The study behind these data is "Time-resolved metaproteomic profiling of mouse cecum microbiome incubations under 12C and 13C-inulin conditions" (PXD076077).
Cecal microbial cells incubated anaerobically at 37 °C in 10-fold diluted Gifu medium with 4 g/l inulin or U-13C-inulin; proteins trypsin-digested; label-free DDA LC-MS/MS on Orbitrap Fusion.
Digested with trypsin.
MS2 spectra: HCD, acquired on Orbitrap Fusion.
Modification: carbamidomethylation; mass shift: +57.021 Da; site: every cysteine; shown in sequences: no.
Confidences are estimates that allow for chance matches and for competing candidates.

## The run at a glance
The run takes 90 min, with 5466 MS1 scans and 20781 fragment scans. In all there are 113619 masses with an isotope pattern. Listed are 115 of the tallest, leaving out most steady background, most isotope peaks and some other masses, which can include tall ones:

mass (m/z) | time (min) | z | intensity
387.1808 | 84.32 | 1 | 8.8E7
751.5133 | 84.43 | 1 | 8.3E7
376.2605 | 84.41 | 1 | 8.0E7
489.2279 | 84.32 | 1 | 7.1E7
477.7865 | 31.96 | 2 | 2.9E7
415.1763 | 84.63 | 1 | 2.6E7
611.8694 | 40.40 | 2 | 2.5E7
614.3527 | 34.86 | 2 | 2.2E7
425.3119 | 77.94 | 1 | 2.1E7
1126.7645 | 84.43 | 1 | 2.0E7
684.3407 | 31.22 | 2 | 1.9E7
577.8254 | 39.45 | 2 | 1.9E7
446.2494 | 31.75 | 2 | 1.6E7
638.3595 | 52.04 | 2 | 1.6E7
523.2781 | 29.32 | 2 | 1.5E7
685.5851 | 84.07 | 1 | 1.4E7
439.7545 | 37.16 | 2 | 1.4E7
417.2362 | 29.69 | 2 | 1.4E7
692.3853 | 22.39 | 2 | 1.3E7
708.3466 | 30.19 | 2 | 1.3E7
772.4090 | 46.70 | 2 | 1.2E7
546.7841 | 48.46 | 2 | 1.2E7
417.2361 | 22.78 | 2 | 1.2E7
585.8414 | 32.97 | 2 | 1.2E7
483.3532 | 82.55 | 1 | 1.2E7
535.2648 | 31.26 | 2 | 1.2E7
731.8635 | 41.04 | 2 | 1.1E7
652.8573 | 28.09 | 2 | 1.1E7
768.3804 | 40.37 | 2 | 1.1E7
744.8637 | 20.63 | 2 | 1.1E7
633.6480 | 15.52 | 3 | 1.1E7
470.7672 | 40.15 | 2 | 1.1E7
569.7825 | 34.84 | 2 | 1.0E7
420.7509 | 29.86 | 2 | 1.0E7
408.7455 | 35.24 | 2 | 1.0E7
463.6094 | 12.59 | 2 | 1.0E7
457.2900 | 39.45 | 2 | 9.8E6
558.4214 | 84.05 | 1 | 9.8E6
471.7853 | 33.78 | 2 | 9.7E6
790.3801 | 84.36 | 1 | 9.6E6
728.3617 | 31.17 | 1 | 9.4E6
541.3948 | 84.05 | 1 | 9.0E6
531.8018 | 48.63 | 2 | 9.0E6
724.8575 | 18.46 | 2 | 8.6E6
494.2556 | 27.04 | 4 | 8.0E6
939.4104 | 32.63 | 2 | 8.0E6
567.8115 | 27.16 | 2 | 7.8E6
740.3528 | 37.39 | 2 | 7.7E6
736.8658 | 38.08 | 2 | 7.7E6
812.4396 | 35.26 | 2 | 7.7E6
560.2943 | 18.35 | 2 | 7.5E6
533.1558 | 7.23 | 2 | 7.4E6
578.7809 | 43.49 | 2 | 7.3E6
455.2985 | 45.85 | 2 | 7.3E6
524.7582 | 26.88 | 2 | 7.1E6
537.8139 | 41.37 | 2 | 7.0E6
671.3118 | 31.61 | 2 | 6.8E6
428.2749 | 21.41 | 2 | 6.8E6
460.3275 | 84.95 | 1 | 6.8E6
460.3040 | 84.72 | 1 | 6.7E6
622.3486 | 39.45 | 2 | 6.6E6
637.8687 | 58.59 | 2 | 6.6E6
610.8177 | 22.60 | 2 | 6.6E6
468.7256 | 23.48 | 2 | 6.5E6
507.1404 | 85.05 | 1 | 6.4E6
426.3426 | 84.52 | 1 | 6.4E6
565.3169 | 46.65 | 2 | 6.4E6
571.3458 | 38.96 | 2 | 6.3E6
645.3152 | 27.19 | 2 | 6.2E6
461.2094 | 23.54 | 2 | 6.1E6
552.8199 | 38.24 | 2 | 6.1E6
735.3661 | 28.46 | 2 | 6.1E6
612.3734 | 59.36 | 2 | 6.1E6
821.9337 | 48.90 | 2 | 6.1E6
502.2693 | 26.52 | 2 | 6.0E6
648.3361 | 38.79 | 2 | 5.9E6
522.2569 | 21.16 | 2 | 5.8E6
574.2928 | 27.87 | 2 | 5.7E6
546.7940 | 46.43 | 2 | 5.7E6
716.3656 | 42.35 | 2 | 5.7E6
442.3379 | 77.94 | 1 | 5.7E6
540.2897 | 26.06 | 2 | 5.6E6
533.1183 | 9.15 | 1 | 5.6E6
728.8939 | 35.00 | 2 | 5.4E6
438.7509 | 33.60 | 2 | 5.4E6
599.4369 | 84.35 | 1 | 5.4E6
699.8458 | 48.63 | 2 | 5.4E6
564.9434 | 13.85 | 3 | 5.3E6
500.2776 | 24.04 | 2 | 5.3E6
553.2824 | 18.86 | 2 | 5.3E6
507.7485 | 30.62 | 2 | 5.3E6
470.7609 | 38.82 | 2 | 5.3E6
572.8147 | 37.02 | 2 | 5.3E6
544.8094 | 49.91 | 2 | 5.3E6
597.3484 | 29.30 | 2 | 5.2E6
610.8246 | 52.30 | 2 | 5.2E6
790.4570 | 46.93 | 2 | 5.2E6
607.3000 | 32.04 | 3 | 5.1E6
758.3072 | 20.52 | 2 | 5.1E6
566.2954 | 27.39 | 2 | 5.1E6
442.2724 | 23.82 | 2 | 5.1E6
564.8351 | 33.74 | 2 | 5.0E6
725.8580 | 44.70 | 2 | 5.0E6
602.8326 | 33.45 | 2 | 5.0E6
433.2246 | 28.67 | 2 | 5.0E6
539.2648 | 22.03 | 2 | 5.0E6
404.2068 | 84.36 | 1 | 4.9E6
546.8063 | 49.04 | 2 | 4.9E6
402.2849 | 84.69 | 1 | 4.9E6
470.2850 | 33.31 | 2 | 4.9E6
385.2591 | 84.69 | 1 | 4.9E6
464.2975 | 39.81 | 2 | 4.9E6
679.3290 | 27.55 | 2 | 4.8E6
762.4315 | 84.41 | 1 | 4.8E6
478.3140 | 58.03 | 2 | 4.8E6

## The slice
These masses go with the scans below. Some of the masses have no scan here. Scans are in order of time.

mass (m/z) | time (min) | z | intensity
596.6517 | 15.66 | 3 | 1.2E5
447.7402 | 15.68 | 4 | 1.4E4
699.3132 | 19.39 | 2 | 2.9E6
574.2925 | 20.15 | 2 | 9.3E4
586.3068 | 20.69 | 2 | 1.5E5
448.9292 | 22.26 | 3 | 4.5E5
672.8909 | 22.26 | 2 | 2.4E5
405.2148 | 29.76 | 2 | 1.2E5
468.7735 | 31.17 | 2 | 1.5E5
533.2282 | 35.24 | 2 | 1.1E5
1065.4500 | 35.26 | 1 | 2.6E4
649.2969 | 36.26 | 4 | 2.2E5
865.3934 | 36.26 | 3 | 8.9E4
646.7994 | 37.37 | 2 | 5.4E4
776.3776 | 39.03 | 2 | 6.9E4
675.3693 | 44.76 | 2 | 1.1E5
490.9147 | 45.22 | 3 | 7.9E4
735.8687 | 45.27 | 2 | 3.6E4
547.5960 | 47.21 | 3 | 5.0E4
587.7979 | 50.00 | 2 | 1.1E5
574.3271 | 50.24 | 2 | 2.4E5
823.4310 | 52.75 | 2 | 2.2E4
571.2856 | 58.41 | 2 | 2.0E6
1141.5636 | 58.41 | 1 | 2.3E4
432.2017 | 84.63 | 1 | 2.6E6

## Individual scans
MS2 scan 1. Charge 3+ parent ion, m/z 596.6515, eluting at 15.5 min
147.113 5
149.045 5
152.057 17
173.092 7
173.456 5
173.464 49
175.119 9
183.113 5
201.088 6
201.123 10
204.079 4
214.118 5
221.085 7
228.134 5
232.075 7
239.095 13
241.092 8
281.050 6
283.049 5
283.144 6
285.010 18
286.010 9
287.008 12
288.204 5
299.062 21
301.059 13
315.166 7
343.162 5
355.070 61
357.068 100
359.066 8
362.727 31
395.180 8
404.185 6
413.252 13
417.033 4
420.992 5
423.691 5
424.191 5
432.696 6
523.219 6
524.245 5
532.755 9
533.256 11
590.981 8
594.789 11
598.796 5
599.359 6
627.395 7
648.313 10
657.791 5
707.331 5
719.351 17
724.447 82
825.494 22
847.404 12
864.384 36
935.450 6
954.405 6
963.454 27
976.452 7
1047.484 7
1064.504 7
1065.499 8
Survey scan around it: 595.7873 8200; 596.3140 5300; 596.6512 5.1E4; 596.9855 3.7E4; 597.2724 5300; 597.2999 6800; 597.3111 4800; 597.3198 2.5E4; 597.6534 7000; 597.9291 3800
Top candidate: KGENYNTGVTPNLRPK
Confidence: very likely, 90%
Ions assigned: [(147.113, "y1"), (315.166, "b3"), (362.727, "y6++"), (395.180, "b7-H2O++"), (404.185, "b7++"), (413.252, "y7++"), (423.691, "b8-H2O++"), (424.191, "b8-H2O++ 13C"), (432.696, "b8++"), (524.245, "b10-NH3++"), (532.755, "b10++"), (533.256, "b10++ 13C"), (590.981, "precursor-NH3+++"), (627.395, "y5"), (724.447, "y6"), (825.494, "y7"), (864.384, "b8"), (963.454, "b9"), (1047.484, "b10-NH3"), (1064.504, "b10"), (1065.499, "b10 13C")]

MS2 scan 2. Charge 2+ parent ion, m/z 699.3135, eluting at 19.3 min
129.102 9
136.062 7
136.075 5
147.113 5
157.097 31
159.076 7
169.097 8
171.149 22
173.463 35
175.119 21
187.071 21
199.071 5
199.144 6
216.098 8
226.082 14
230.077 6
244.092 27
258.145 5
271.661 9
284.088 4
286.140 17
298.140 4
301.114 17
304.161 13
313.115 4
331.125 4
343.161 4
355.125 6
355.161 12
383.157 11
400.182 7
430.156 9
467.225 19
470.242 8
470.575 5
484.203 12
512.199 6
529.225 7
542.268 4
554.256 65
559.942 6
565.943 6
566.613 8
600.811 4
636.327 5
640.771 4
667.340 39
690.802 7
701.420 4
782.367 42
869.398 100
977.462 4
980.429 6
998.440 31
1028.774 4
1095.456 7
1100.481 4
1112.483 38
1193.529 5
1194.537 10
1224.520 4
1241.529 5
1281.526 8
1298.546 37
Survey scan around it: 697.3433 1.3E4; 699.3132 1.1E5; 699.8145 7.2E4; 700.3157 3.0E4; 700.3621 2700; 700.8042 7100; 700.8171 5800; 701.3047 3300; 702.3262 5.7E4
Top candidate: VGENESDLSYER
Confidence: near certain, 99%
Ions assigned: [(129.102, "a2"), (136.075, "Y immonium"), (157.097, "b2"), (159.076, "internal-GE-CO"), (175.119, "y1"), (187.071, "internal-GE"), (216.098, "internal-EN-CO"), (226.082, "internal-EN-H2O"), (244.092, "internal-EN"), (258.145, "a3"), (286.140, "b3"), (301.114, "internal-GEN"), (304.161, "y2"), (313.115, "internal-NES-H2O"), (331.125, "internal-NES"), (383.157, "b4-NH3"), (400.182, "b4"), (430.156, "internal-GENE"), (467.225, "y3"), (512.199, "b5-NH3"), (529.225, "b5"), (554.256, "y4"), (640.771, "y11-H2O++"), (667.340, "y5"), (690.802, "precursor-NH3++"), (782.367, "y6"), (869.398, "y7"), (980.429, "y8-H2O"), (998.440, "y8"), (1095.456, "y9-NH3"), (1112.483, "y9"), (1241.529, "y10"), (1281.526, "y11-NH3"), (1298.546, "y11")]

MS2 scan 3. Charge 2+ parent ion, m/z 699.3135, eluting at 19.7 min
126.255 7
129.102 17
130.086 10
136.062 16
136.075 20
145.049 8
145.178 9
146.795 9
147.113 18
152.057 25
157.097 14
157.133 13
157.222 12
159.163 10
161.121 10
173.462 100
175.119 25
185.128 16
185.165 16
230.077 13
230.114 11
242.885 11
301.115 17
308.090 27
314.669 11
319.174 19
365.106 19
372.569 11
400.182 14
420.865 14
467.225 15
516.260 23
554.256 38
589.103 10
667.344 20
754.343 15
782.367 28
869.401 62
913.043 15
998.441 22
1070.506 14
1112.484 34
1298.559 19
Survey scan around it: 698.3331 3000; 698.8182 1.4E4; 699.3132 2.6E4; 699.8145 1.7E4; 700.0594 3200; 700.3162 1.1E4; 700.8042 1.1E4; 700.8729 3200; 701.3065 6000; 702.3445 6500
Same precursor as scan 2 and at about the same time. Recurring here: scan 2's y3, y4, y5, y6, y7, y8, y9 and y11.
Top candidate: VGENESDLSYER
Confidence: near certain, 99%
Ions assigned: [(129.102, "a2"), (136.075, "Y immonium"), (157.097, "b2"), (175.119, "y1"), (301.115, "internal-GEN"), (400.182, "b4"), (467.225, "y3"), (554.256, "y4"), (667.344, "y5"), (782.367, "y6"), (869.401, "y7"), (998.441, "y8"), (1112.484, "y9"), (1298.559, "y11")]

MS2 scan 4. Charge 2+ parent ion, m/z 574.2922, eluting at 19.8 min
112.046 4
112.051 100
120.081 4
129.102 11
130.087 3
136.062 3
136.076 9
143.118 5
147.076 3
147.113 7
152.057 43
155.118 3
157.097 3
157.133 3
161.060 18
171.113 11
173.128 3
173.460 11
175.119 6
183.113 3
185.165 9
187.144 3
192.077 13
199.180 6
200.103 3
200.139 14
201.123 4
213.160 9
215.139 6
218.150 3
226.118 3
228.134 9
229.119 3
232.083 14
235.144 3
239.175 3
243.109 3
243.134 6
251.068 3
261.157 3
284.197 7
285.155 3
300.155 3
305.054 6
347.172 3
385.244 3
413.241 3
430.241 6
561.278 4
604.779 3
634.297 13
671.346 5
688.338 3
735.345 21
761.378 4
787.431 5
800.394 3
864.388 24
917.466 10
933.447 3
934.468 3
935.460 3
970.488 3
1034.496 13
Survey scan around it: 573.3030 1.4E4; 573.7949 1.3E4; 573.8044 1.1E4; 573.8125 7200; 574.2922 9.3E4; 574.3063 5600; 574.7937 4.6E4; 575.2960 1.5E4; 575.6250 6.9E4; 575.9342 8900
Top candidate: IGIETGM(+15.99)GPTR
Confidence: near certain, 99%
Ions assigned: [(143.118, "a2"), (171.113, "b2"), (175.119, "y1"), (284.197, "b3"), (300.155, "internal-GIE"), (385.244, "a4"), (413.241, "b4"), (430.241, "y4"), (634.297, "y6"), (671.346, "y7-CH4SO"), (735.345, "y7"), (800.394, "y8-CH4SO"), (864.388, "y8"), (1034.496, "y10")]

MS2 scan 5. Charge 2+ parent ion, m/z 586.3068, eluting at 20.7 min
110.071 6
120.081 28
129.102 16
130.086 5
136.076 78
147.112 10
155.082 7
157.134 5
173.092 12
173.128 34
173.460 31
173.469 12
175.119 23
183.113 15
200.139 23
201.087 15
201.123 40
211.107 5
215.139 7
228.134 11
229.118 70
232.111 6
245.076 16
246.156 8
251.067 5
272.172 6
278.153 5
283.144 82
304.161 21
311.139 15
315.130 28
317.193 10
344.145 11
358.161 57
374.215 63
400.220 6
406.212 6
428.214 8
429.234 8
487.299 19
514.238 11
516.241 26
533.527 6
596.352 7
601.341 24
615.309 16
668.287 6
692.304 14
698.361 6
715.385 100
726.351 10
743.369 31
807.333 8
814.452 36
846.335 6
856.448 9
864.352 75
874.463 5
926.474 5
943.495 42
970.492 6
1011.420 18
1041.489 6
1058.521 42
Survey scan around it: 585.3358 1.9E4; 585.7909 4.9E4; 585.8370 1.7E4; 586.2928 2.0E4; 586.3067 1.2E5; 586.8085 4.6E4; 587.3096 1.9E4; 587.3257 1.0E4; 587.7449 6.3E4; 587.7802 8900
Top candidate: IDEVNNLGAAR
Confidence: near certain, 99%
Ions assigned: [(175.119, "y1"), (200.139, "internal-NL-CO"), (201.123, "a2"), (211.107, "b2-H2O"), (228.134, "internal-NL"), (229.118, "b2"), (245.076, "internal-DE"), (246.156, "y2"), (317.193, "y3"), (344.145, "internal-DEV"), (358.161, "b3"), (374.215, "y4"), (487.299, "y5"), (601.341, "y6"), (668.287, "b6-NH3"), (698.361, "y7-NH3"), (715.385, "y7"), (814.452, "y8"), (943.495, "y9"), (1041.489, "y10-NH3"), (1058.521, "y10")]

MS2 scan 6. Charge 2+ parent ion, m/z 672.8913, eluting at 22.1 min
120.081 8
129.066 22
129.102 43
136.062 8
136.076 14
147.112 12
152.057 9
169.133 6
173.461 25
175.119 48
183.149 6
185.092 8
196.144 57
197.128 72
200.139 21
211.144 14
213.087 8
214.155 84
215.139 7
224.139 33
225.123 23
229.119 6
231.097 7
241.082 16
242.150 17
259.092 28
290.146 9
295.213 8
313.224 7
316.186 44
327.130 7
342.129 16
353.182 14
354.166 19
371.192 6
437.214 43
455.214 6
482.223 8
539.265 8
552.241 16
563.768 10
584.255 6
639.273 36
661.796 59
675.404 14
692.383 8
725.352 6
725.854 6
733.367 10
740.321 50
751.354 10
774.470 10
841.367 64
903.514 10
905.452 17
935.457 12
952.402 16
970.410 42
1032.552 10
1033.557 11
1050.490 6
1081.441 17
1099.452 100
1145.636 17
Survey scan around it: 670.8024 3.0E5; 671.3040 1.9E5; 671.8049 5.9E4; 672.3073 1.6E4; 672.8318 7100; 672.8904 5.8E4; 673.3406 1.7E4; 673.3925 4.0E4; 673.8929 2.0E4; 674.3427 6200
Top candidate: AKLEEVGATVTVK
Confidence: very likely, 90%
Ions assigned: [(129.102, "y1-H2O"), (147.112, "y1"), (200.139, "b2"), (295.213, "b3-H2O"), (313.224, "b3"), (675.404, "y7"), (774.470, "y8"), (903.514, "y9"), (1032.552, "y10"), (1033.557, "y10 13C"), (1145.636, "y11")]

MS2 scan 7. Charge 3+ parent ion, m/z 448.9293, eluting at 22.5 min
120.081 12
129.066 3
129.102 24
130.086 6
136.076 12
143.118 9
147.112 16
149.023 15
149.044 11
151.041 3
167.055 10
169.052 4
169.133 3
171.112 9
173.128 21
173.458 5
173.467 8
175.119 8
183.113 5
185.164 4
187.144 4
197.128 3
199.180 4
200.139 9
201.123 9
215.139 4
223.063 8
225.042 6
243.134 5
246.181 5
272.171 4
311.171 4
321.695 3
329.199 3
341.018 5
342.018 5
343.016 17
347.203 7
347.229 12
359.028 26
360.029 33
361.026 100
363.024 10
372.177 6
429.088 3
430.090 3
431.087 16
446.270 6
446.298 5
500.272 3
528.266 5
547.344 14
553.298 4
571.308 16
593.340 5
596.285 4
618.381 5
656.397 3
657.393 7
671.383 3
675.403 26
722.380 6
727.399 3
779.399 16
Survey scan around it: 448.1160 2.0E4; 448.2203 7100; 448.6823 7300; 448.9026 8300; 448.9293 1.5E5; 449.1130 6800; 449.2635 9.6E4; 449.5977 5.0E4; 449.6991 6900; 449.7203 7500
Same neutral mass as scan 6, in a different charge state and at about the same time. Shared peaks include scan 6's b2, y1 and y7.
Top candidate: AKLEEVGATVTVK
Confidence: near certain, 99%
Ions assigned: [(129.102, "y1-H2O"), (130.086, "y1-NH3"), (147.112, "y1"), (183.113, "b2-NH3"), (200.139, "b2"), (215.139, "y4-NH3++"), (246.181, "y2"), (329.199, "y7-H2O++"), (347.229, "y3"), (372.177, "internal-LEE"), (446.298, "y4"), (500.272, "internal-KLEE"), (547.344, "y5"), (553.298, "b5-H2O"), (571.308, "b5"), (618.381, "y6"), (657.393, "y7-H2O"), (675.403, "y7"), (727.399, "b7")]

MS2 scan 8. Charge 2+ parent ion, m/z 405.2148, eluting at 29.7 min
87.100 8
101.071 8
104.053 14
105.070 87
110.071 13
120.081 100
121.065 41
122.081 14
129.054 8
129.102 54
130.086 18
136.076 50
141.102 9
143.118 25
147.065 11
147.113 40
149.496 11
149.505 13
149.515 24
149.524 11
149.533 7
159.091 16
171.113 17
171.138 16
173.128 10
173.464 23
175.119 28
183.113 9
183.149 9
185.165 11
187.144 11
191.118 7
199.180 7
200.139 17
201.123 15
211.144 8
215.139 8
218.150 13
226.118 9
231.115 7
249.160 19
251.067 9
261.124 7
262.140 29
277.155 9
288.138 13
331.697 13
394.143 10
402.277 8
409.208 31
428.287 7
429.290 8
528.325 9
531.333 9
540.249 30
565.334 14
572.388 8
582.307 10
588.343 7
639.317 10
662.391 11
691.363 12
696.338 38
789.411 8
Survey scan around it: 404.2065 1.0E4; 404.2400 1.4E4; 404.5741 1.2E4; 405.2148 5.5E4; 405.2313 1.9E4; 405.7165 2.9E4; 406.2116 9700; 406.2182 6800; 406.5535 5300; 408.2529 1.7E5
Top candidate: LGVMFDK
Confidence: near certain, 99%
Ions assigned: [(104.053, "M immonium"), (120.081, "F immonium"), (129.102, "y1-H2O"), (130.086, "y1-NH3"), (143.118, "a2"), (147.113, "y1"), (171.113, "b2"), (262.140, "y2"), (288.138, "internal-GVM"), (394.143, "internal-MFD"), (409.208, "y3"), (540.249, "y4"), (639.317, "y5"), (696.338, "y6")]

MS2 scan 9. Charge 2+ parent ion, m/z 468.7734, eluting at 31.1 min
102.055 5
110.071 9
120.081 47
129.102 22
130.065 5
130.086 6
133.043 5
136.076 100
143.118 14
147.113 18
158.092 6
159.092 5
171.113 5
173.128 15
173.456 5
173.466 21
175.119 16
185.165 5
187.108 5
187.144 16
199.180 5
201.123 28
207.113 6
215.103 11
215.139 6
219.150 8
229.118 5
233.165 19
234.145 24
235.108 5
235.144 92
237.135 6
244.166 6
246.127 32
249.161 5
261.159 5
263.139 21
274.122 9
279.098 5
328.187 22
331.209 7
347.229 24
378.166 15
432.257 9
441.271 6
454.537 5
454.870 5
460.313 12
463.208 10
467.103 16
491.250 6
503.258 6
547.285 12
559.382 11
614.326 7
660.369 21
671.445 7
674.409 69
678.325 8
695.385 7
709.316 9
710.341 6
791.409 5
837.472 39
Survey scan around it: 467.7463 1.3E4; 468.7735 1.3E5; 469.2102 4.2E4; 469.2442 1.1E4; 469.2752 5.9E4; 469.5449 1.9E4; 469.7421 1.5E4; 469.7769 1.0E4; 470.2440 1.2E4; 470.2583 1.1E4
Top candidate: VYDIVLSK
Confidence: near certain, 99%
Ions assigned: [(129.102, "y1-H2O"), (130.086, "y1-NH3"), (136.076, "Y immonium"), (147.113, "y1"), (173.128, "internal-LS-CO"), (201.123, "internal-LS"), (215.139, "y4-NH3++"), (229.118, "internal-DI"), (234.145, "y2"), (235.144, "a2"), (263.139, "b2"), (279.098, "internal-YD"), (328.187, "internal-DIV"), (347.229, "y3"), (378.166, "b3"), (441.271, "internal-DIVL"), (491.250, "b4"), (559.382, "y5"), (674.409, "y6"), (837.472, "y7")]

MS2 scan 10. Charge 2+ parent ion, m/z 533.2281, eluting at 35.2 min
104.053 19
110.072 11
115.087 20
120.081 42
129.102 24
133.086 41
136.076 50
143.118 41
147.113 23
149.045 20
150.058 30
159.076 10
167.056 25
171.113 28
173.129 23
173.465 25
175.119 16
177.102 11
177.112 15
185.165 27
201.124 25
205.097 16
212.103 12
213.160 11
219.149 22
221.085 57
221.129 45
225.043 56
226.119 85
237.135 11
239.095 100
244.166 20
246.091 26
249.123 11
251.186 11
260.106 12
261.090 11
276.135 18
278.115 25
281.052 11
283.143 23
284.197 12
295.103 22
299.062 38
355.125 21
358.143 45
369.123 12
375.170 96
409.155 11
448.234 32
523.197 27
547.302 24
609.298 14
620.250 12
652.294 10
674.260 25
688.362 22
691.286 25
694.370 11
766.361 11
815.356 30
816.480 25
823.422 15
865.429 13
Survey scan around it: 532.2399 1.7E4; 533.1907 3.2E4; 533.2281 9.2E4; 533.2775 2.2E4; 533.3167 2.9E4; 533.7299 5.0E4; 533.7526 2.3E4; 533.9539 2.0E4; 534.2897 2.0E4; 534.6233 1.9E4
Top candidate: MNYNPAPQM
Confidence: near certain, 99%
Ions assigned: [(104.053, "M immonium"), (136.076, "Y immonium"), (150.058, "y1"), (246.091, "b2"), (260.106, "y2-H2O"), (261.090, "y2-NH3"), (278.115, "y2"), (283.143, "internal-NPA"), (358.143, "y3-NH3"), (375.170, "y3"), (409.155, "b3"), (523.197, "b4"), (620.250, "b5"), (674.260, "b6-NH3"), (691.286, "b6")]

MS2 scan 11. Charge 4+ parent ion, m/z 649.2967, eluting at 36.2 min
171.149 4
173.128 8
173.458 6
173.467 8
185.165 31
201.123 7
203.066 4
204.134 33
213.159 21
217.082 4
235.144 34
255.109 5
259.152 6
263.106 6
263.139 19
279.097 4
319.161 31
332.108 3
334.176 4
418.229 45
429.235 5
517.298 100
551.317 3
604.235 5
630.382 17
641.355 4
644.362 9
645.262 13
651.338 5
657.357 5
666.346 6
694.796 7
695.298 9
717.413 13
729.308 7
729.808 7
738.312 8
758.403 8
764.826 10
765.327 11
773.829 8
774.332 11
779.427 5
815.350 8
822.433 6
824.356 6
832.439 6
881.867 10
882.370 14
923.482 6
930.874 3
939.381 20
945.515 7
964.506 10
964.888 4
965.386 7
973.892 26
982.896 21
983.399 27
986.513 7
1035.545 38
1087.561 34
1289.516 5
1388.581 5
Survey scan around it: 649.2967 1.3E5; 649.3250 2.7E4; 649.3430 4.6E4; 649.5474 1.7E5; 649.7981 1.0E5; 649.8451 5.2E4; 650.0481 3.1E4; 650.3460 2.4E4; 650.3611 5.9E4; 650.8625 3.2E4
Top candidate: YDSTHGTFNHEVSATDDSIVVDGK
Confidence: near certain, 99%
Ions assigned: [(173.128, "internal-SI-CO"), (185.165, "internal-IV-CO"), (201.123, "internal-SI"), (203.066, "internal-DS"), (204.134, "y2"), (213.159, "internal-IV"), (217.082, "internal-TD"), (259.152, "y5++"), (279.097, "b2"), (319.161, "y3"), (332.108, "internal-TDD"), (418.229, "y4"), (517.298, "y5"), (604.235, "b5"), (630.382, "y6"), (645.262, "b11++"), (694.796, "b12++"), (695.298, "b12++ 13C"), (717.413, "y7"), (729.308, "b13-H2O++"), (729.808, "b13-H2O++ 13C"), (738.312, "b13++"), (764.826, "b14-H2O++"), (765.327, "b14-H2O++ 13C"), (773.829, "b14++"), (774.332, "b14++ 13C"), (815.350, "b15-H2O++"), (824.356, "b15++"), (832.439, "y8"), (881.867, "b16++"), (882.370, "b16++ 13C"), (930.874, "b17-NH3++"), (939.381, "b17++"), (973.892, "b18-H2O++"), (982.896, "b18++"), (983.399, "b18++ 13C"), (1289.516, "b11"), (1388.581, "b12")]

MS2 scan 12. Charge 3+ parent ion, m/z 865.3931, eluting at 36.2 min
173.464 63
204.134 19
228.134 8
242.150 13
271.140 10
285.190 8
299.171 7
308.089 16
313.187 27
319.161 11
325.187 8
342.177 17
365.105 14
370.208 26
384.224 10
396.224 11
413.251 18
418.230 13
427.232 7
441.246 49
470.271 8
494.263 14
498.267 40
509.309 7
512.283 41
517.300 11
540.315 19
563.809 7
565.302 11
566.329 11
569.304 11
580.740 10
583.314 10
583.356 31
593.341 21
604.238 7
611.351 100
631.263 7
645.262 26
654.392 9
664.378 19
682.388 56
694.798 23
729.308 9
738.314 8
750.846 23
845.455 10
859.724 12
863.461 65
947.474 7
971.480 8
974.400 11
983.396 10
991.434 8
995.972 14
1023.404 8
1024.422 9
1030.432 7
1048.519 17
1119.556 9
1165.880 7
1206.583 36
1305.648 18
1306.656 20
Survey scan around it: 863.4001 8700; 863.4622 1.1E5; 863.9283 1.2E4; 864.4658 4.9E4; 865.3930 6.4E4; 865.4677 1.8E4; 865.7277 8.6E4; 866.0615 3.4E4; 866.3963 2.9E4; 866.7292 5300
Same neutral mass as scan 11, in a different charge state and at about the same time. Shared peaks include that scan's b5, b11++, b12++, b13++, y2, y3, y4 and y5.
Top candidate: YDSTHGTFNHEVSATDDSIVVDGK
Confidence: near certain, 99%
Ions assigned: [(204.134, "y2"), (319.161, "y3"), (418.230, "y4"), (517.300, "y5"), (580.740, "b10++"), (604.238, "b5"), (645.262, "b11++"), (694.798, "b12++"), (729.308, "b13-H2O++"), (738.314, "b13++"), (859.724, "precursor-NH3+++"), (947.474, "y9"), (995.972, "y19++"), (1023.404, "b9"), (1030.432, "b19-H2O++"), (1048.519, "y10"), (1119.556, "y11"), (1206.583, "y12"), (1305.648, "y13"), (1306.656, "y13 13C")]

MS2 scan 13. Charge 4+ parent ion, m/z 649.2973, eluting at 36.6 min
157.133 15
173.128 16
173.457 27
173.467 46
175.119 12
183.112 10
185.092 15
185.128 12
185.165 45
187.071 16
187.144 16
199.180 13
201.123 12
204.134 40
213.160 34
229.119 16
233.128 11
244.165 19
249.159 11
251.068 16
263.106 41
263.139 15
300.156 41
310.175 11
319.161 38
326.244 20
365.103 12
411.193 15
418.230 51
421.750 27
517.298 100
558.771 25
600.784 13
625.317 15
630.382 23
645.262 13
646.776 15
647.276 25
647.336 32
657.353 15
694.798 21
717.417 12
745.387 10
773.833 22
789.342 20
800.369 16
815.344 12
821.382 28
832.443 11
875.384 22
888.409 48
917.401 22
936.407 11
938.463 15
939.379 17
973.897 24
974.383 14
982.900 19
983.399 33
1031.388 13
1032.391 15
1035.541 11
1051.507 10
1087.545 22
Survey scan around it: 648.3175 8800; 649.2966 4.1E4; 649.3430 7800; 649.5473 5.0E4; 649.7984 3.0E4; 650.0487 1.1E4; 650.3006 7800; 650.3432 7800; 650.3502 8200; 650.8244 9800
Same precursor as scan 11 and at about the same time. Shared peaks include scan 11's b18++, y2, y3, y4, y5, y6, y7 and y8.
Top candidate: YDSTHGTFNHEVSATDDSIVVDGK
Confidence: very likely, 90%
Ions assigned: [(204.134, "y2"), (319.161, "y3"), (418.230, "y4"), (517.298, "y5"), (630.382, "y6"), (645.262, "b11++"), (694.798, "b12++"), (717.417, "y7"), (773.833, "b14++"), (815.344, "b15-H2O++"), (832.443, "y8"), (939.379, "b17++"), (973.897, "b18-H2O++"), (974.383, "b18-NH3++"), (982.900, "b18++"), (983.399, "b18++ 13C")]

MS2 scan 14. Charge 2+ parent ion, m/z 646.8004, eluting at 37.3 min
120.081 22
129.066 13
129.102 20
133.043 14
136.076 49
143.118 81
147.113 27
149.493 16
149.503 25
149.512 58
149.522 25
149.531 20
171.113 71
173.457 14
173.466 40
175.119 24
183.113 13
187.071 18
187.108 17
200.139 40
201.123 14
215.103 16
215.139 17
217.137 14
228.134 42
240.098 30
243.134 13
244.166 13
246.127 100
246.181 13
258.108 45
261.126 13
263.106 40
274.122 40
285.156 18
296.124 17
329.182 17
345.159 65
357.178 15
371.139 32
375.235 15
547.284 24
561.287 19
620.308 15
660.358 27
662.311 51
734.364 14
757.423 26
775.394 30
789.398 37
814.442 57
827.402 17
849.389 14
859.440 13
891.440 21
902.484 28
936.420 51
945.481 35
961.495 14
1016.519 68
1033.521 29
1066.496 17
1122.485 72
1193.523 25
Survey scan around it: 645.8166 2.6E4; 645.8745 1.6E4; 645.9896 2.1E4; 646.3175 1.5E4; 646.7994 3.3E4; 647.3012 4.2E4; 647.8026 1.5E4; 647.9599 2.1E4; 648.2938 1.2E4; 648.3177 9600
Top candidate: VAGESDWNTWK
Confidence: near certain, 99%
Ions assigned: [(129.102, "y1-H2O"), (143.118, "a2"), (147.113, "y1"), (171.113, "b2"), (200.139, "a3"), (228.134, "b3"), (240.098, "internal-AGE-H2O"), (258.108, "internal-AGE"), (329.182, "a4"), (357.178, "b4"), (734.364, "y5"), (849.389, "y6"), (936.420, "y7"), (1122.485, "y9"), (1193.523, "y10")]
Likely co-fragmented peptide: CIAMGPTDGLVR, 2+, precursor 645.32. Ions: y1 175.119, b2 274.122, b3 345.159, y7 757.423, y8 814.442, y9 945.481, y10 1016.519

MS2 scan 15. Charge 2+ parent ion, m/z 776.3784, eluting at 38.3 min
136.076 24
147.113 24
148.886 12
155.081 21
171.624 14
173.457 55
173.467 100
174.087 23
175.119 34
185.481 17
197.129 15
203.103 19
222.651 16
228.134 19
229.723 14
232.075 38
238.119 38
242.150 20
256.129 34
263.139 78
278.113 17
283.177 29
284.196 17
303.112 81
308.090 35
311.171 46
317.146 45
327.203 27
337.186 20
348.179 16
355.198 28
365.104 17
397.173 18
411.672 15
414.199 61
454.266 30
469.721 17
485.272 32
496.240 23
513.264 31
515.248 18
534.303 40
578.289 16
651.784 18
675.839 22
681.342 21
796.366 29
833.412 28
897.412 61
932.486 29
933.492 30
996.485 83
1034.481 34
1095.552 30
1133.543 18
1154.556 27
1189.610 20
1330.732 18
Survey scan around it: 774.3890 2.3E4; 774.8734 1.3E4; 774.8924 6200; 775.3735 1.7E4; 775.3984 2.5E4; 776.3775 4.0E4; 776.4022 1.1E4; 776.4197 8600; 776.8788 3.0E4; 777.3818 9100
Top candidate: unknown

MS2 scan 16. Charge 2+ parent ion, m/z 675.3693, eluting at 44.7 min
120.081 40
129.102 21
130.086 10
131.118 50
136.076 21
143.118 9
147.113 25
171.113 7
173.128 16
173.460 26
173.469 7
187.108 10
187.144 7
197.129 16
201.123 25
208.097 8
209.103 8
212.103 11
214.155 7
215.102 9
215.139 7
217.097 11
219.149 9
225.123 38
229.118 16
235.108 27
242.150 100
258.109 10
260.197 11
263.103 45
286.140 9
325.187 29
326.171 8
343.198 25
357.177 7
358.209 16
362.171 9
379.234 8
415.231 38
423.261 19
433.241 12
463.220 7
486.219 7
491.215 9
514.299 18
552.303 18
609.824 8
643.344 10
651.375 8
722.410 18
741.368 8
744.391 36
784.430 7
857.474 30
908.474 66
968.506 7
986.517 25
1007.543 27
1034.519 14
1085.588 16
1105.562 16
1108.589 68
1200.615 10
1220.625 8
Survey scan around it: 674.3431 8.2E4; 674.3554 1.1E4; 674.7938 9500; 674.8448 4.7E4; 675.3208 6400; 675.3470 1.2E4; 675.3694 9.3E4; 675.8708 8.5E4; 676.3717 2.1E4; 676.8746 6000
Top candidate: LQTVGEAVEYIK
Confidence: near certain, 99%
Ions assigned: [(129.102, "y1-H2O"), (130.086, "y1-NH3"), (136.076, "Y immonium"), (143.118, "internal-AV-CO"), (147.113, "y1"), (171.113, "internal-AV"), (173.128, "internal-TV-CO"), (201.123, "internal-TV"), (214.155, "a2"), (225.123, "b2-NH3"), (229.118, "internal-VE"), (242.150, "b2"), (258.109, "internal-GEA"), (260.197, "y2"), (286.140, "internal-VGE"), (325.187, "b3-H2O"), (326.171, "b3-NH3"), (343.198, "b3"), (357.177, "internal-VGEA"), (423.261, "y3"), (463.220, "internal-AVEY"), (552.303, "y4"), (609.824, "y11-H2O++"), (651.375, "y5"), (722.410, "y6"), (908.474, "y8"), (1007.543, "y9"), (1108.589, "y10")]

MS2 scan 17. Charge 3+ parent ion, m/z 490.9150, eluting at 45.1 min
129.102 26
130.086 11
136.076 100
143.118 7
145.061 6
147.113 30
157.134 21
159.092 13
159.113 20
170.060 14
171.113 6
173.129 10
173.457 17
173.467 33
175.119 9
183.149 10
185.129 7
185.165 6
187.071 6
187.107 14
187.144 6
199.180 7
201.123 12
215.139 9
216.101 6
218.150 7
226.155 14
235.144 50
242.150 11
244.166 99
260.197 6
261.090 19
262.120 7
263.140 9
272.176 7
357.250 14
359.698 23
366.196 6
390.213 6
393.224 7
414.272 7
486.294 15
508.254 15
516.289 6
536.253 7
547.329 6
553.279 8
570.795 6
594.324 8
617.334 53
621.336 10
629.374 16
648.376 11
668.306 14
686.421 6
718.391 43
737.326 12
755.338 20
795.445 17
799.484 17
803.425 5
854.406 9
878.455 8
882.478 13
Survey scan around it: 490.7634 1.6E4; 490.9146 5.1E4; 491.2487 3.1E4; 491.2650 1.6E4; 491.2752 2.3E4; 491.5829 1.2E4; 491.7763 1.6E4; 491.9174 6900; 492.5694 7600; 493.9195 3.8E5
Top candidate: KFNYDSVMEIPK
Confidence: near certain, 99%
Ions assigned: [(129.102, "y1-H2O"), (130.086, "y1-NH3"), (136.076, "Y immonium"), (147.113, "y1"), (226.155, "y2-H2O"), (244.166, "y2"), (357.250, "y3"), (390.213, "b3"), (486.294, "y4"), (536.253, "b4-NH3"), (553.279, "b4"), (617.334, "y5"), (668.306, "b5"), (737.326, "b6-H2O"), (755.338, "b6"), (854.406, "b7")]

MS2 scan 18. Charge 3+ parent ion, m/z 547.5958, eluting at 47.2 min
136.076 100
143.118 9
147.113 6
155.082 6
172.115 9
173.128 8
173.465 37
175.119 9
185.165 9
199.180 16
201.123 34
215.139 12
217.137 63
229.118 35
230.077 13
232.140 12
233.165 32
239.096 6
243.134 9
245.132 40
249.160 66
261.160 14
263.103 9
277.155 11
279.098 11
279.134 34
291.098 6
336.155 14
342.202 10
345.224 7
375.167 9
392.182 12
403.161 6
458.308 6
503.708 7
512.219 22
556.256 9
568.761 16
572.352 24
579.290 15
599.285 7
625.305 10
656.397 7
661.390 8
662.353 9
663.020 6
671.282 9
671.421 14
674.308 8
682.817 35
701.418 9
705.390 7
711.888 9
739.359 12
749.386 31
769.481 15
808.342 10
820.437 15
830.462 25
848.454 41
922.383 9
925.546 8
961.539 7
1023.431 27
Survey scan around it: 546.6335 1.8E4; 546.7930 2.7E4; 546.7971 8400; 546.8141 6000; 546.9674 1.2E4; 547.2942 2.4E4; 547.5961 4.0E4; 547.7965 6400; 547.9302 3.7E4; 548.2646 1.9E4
Top candidate: YLDLITNHDSYMR
Confidence: near certain, 99%
Ions assigned: [(136.076, "Y immonium"), (175.119, "y1"), (249.160, "a2"), (277.155, "b2"), (342.202, "internal-LDL"), (392.182, "b3"), (503.708, "y8-NH3++"), (512.219, "y8++"), (556.256, "y4"), (568.761, "y9++"), (625.305, "y10++"), (671.282, "y5"), (674.308, "y11-NH3++"), (682.817, "y11++"), (739.359, "y12++"), (808.342, "y6"), (922.383, "y7"), (1023.431, "y8")]
Likely co-fragmented peptide: MLVSAAEMLK, 2+, precursor 546.79. Ions: y1 147.113, b2 245.132, y6 662.353, y7 749.386, y8 848.454, y9 961.539

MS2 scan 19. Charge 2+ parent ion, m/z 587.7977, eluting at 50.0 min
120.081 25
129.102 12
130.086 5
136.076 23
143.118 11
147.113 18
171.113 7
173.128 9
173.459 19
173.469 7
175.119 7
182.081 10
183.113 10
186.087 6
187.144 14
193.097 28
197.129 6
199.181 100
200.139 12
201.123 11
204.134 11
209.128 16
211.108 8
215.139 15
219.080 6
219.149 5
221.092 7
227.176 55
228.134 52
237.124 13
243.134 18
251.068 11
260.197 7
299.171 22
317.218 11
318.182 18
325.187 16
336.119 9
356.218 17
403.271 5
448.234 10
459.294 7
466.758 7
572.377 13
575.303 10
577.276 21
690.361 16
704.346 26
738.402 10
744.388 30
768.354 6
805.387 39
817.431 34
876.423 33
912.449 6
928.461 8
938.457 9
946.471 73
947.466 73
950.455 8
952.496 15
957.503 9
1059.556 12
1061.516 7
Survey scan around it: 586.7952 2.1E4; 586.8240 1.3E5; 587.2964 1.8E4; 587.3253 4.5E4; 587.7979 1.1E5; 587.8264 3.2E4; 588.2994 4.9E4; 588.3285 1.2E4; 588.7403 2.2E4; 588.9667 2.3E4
Top candidate: LNAADIEAAMR
Confidence: near certain, 99%
Ions assigned: [(175.119, "y1"), (200.139, "a2"), (211.108, "b2-NH3"), (228.134, "b2"), (299.171, "b3"), (448.234, "y4"), (577.276, "y5"), (690.361, "y6"), (805.387, "y7"), (876.423, "y8"), (947.466, "y9")]

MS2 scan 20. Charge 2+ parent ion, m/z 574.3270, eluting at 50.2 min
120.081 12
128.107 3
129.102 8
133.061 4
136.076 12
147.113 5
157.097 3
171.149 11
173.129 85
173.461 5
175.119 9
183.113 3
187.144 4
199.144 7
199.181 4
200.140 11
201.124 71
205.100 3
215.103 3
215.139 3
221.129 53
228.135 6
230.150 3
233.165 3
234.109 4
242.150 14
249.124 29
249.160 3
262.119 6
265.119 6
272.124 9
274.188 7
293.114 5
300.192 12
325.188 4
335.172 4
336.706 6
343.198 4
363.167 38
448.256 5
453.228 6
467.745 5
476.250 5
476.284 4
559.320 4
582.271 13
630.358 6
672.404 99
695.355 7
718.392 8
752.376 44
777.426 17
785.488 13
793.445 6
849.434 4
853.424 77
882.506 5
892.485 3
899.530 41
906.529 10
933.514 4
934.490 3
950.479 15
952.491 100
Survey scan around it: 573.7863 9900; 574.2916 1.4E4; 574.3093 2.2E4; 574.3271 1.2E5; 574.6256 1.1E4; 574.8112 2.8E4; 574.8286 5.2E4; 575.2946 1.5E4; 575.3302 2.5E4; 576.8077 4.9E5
Top candidate: TFNLPVTISR
Confidence: near certain, 99%
Ions assigned: [(120.081, "F immonium"), (175.119, "y1"), (221.129, "a2"), (249.124, "b2"), (325.188, "internal-NLP"), (335.172, "a3"), (336.706, "y6++"), (363.167, "b3"), (448.256, "a4"), (476.250, "b4"), (476.284, "y4"), (672.404, "y6"), (785.488, "y7"), (882.506, "y8-NH3"), (899.530, "y8")]

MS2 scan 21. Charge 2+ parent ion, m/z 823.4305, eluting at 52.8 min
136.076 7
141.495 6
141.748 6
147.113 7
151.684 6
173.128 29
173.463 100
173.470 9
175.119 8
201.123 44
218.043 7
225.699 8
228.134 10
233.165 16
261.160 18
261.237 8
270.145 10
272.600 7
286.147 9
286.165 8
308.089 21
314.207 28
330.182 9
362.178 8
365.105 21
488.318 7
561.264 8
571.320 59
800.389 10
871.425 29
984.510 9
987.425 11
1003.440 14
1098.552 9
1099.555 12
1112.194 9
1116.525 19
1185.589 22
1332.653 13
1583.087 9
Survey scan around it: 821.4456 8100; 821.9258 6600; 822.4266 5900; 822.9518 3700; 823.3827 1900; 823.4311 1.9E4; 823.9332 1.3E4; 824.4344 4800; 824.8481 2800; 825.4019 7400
Top candidate: TVLFSNLANDPAVER
Confidence: near certain, 99%
Ions assigned: [(173.128, "a2"), (175.119, "y1"), (201.123, "b2"), (228.134, "internal-NL"), (233.165, "internal-LF-CO"), (261.160, "internal-LF"), (286.147, "y2-H2O"), (314.207, "b3"), (571.320, "y5"), (800.389, "y7"), (871.425, "y8"), (984.510, "y9"), (1098.552, "y10"), (1099.555, "y10 13C"), (1185.589, "y11"), (1332.653, "y12")]

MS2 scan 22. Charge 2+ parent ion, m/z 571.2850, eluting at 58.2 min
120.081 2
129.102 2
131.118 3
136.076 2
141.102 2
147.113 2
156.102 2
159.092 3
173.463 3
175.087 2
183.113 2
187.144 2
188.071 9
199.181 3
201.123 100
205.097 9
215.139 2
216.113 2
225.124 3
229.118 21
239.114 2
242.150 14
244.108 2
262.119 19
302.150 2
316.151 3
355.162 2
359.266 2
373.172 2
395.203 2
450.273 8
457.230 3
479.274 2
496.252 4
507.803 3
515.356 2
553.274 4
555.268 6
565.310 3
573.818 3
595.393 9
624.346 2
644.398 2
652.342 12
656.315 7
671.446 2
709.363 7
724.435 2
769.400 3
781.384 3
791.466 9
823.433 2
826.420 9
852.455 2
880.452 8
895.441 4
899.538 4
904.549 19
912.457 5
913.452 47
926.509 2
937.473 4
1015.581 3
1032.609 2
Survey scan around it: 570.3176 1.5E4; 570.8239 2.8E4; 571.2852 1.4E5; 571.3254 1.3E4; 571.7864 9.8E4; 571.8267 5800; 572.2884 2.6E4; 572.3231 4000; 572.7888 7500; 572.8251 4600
Top candidate: DISGLTHGVGW
Confidence: near certain, 99%
Ions assigned: [(159.092, "W immonium"), (187.144, "internal-LT-CO"), (201.123, "a2"), (205.097, "y1"), (215.139, "internal-LT"), (229.118, "b2"), (239.114, "internal-TH"), (244.108, "y2-H2O"), (262.119, "y2"), (316.151, "b3"), (355.162, "b4-H2O"), (373.172, "b4"), (395.203, "internal-THGV"), (457.230, "y9++"), (555.268, "y5"), (656.315, "y6"), (769.400, "y7"), (781.384, "b8"), (826.420, "y8"), (852.455, "a9"), (880.452, "b9"), (895.441, "y9-H2O"), (913.452, "y9"), (937.473, "b10")]

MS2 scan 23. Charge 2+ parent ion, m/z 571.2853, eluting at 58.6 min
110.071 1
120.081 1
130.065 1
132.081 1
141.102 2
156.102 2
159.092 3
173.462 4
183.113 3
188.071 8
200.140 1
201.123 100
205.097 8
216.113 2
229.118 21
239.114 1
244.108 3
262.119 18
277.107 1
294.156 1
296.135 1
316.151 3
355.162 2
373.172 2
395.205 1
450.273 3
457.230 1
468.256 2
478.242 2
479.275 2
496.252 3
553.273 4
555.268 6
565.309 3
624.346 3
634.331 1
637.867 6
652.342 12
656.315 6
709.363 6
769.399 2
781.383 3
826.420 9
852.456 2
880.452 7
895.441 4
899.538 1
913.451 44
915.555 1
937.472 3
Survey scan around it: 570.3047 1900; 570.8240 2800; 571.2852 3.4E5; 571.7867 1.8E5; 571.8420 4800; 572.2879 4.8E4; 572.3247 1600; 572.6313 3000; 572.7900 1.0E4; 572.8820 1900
The same precursor as scan 22 and at about the same time. Recurring here: scan 22's y1, y2, y5, y6, y7, y8, y9 and y9++.
Top candidate: DISGLTHGVGW
Confidence: near certain, 99%
Ions assigned: [(110.071, "H immonium"), (159.092, "W immonium"), (201.123, "a2"), (205.097, "y1"), (229.118, "b2"), (239.114, "internal-TH"), (244.108, "y2-H2O"), (262.119, "y2"), (294.156, "internal-HGV"), (296.135, "internal-THG"), (316.151, "b3"), (355.162, "b4-H2O"), (373.172, "b4"), (395.205, "internal-THGV"), (457.230, "y9++"), (555.268, "y5"), (656.315, "y6"), (769.399, "y7"), (781.383, "b8"), (826.420, "y8"), (852.456, "a9"), (880.452, "b9"), (895.441, "y9-H2O"), (913.451, "y9"), (937.472, "b10")]

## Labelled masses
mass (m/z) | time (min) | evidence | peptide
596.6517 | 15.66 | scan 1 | KGENYNTGVTPNLRPK
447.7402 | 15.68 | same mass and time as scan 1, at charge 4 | KGENYNTGVTPNLRPK
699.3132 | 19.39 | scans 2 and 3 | VGENESDLSYER
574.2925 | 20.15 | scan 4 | IGIETGM(+15.99)GPTR
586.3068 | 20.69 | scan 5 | IDEVNNLGAAR
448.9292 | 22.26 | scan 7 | AKLEEVGATVTVK
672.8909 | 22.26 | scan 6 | AKLEEVGATVTVK
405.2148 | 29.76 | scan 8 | LGVMFDK
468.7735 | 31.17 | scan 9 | VYDIVLSK
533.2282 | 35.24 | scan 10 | MNYNPAPQM
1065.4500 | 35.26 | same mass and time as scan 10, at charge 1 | MNYNPAPQM
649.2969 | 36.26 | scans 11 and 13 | YDSTHGTFNHEVSATDDSIVVDGK
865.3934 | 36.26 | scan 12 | YDSTHGTFNHEVSATDDSIVVDGK
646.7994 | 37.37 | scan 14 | VAGESDWNTWK
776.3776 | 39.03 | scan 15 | no label
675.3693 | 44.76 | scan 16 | LQTVGEAVEYIK
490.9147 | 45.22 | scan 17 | KFNYDSVMEIPK
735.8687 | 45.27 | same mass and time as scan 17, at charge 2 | KFNYDSVMEIPK
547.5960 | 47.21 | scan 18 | YLDLITNHDSYMR
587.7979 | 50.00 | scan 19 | LNAADIEAAMR
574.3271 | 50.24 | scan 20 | TFNLPVTISR
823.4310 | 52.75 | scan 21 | TVLFSNLANDPAVER
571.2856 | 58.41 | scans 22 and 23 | DISGLTHGVGW
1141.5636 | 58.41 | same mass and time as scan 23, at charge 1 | DISGLTHGVGW
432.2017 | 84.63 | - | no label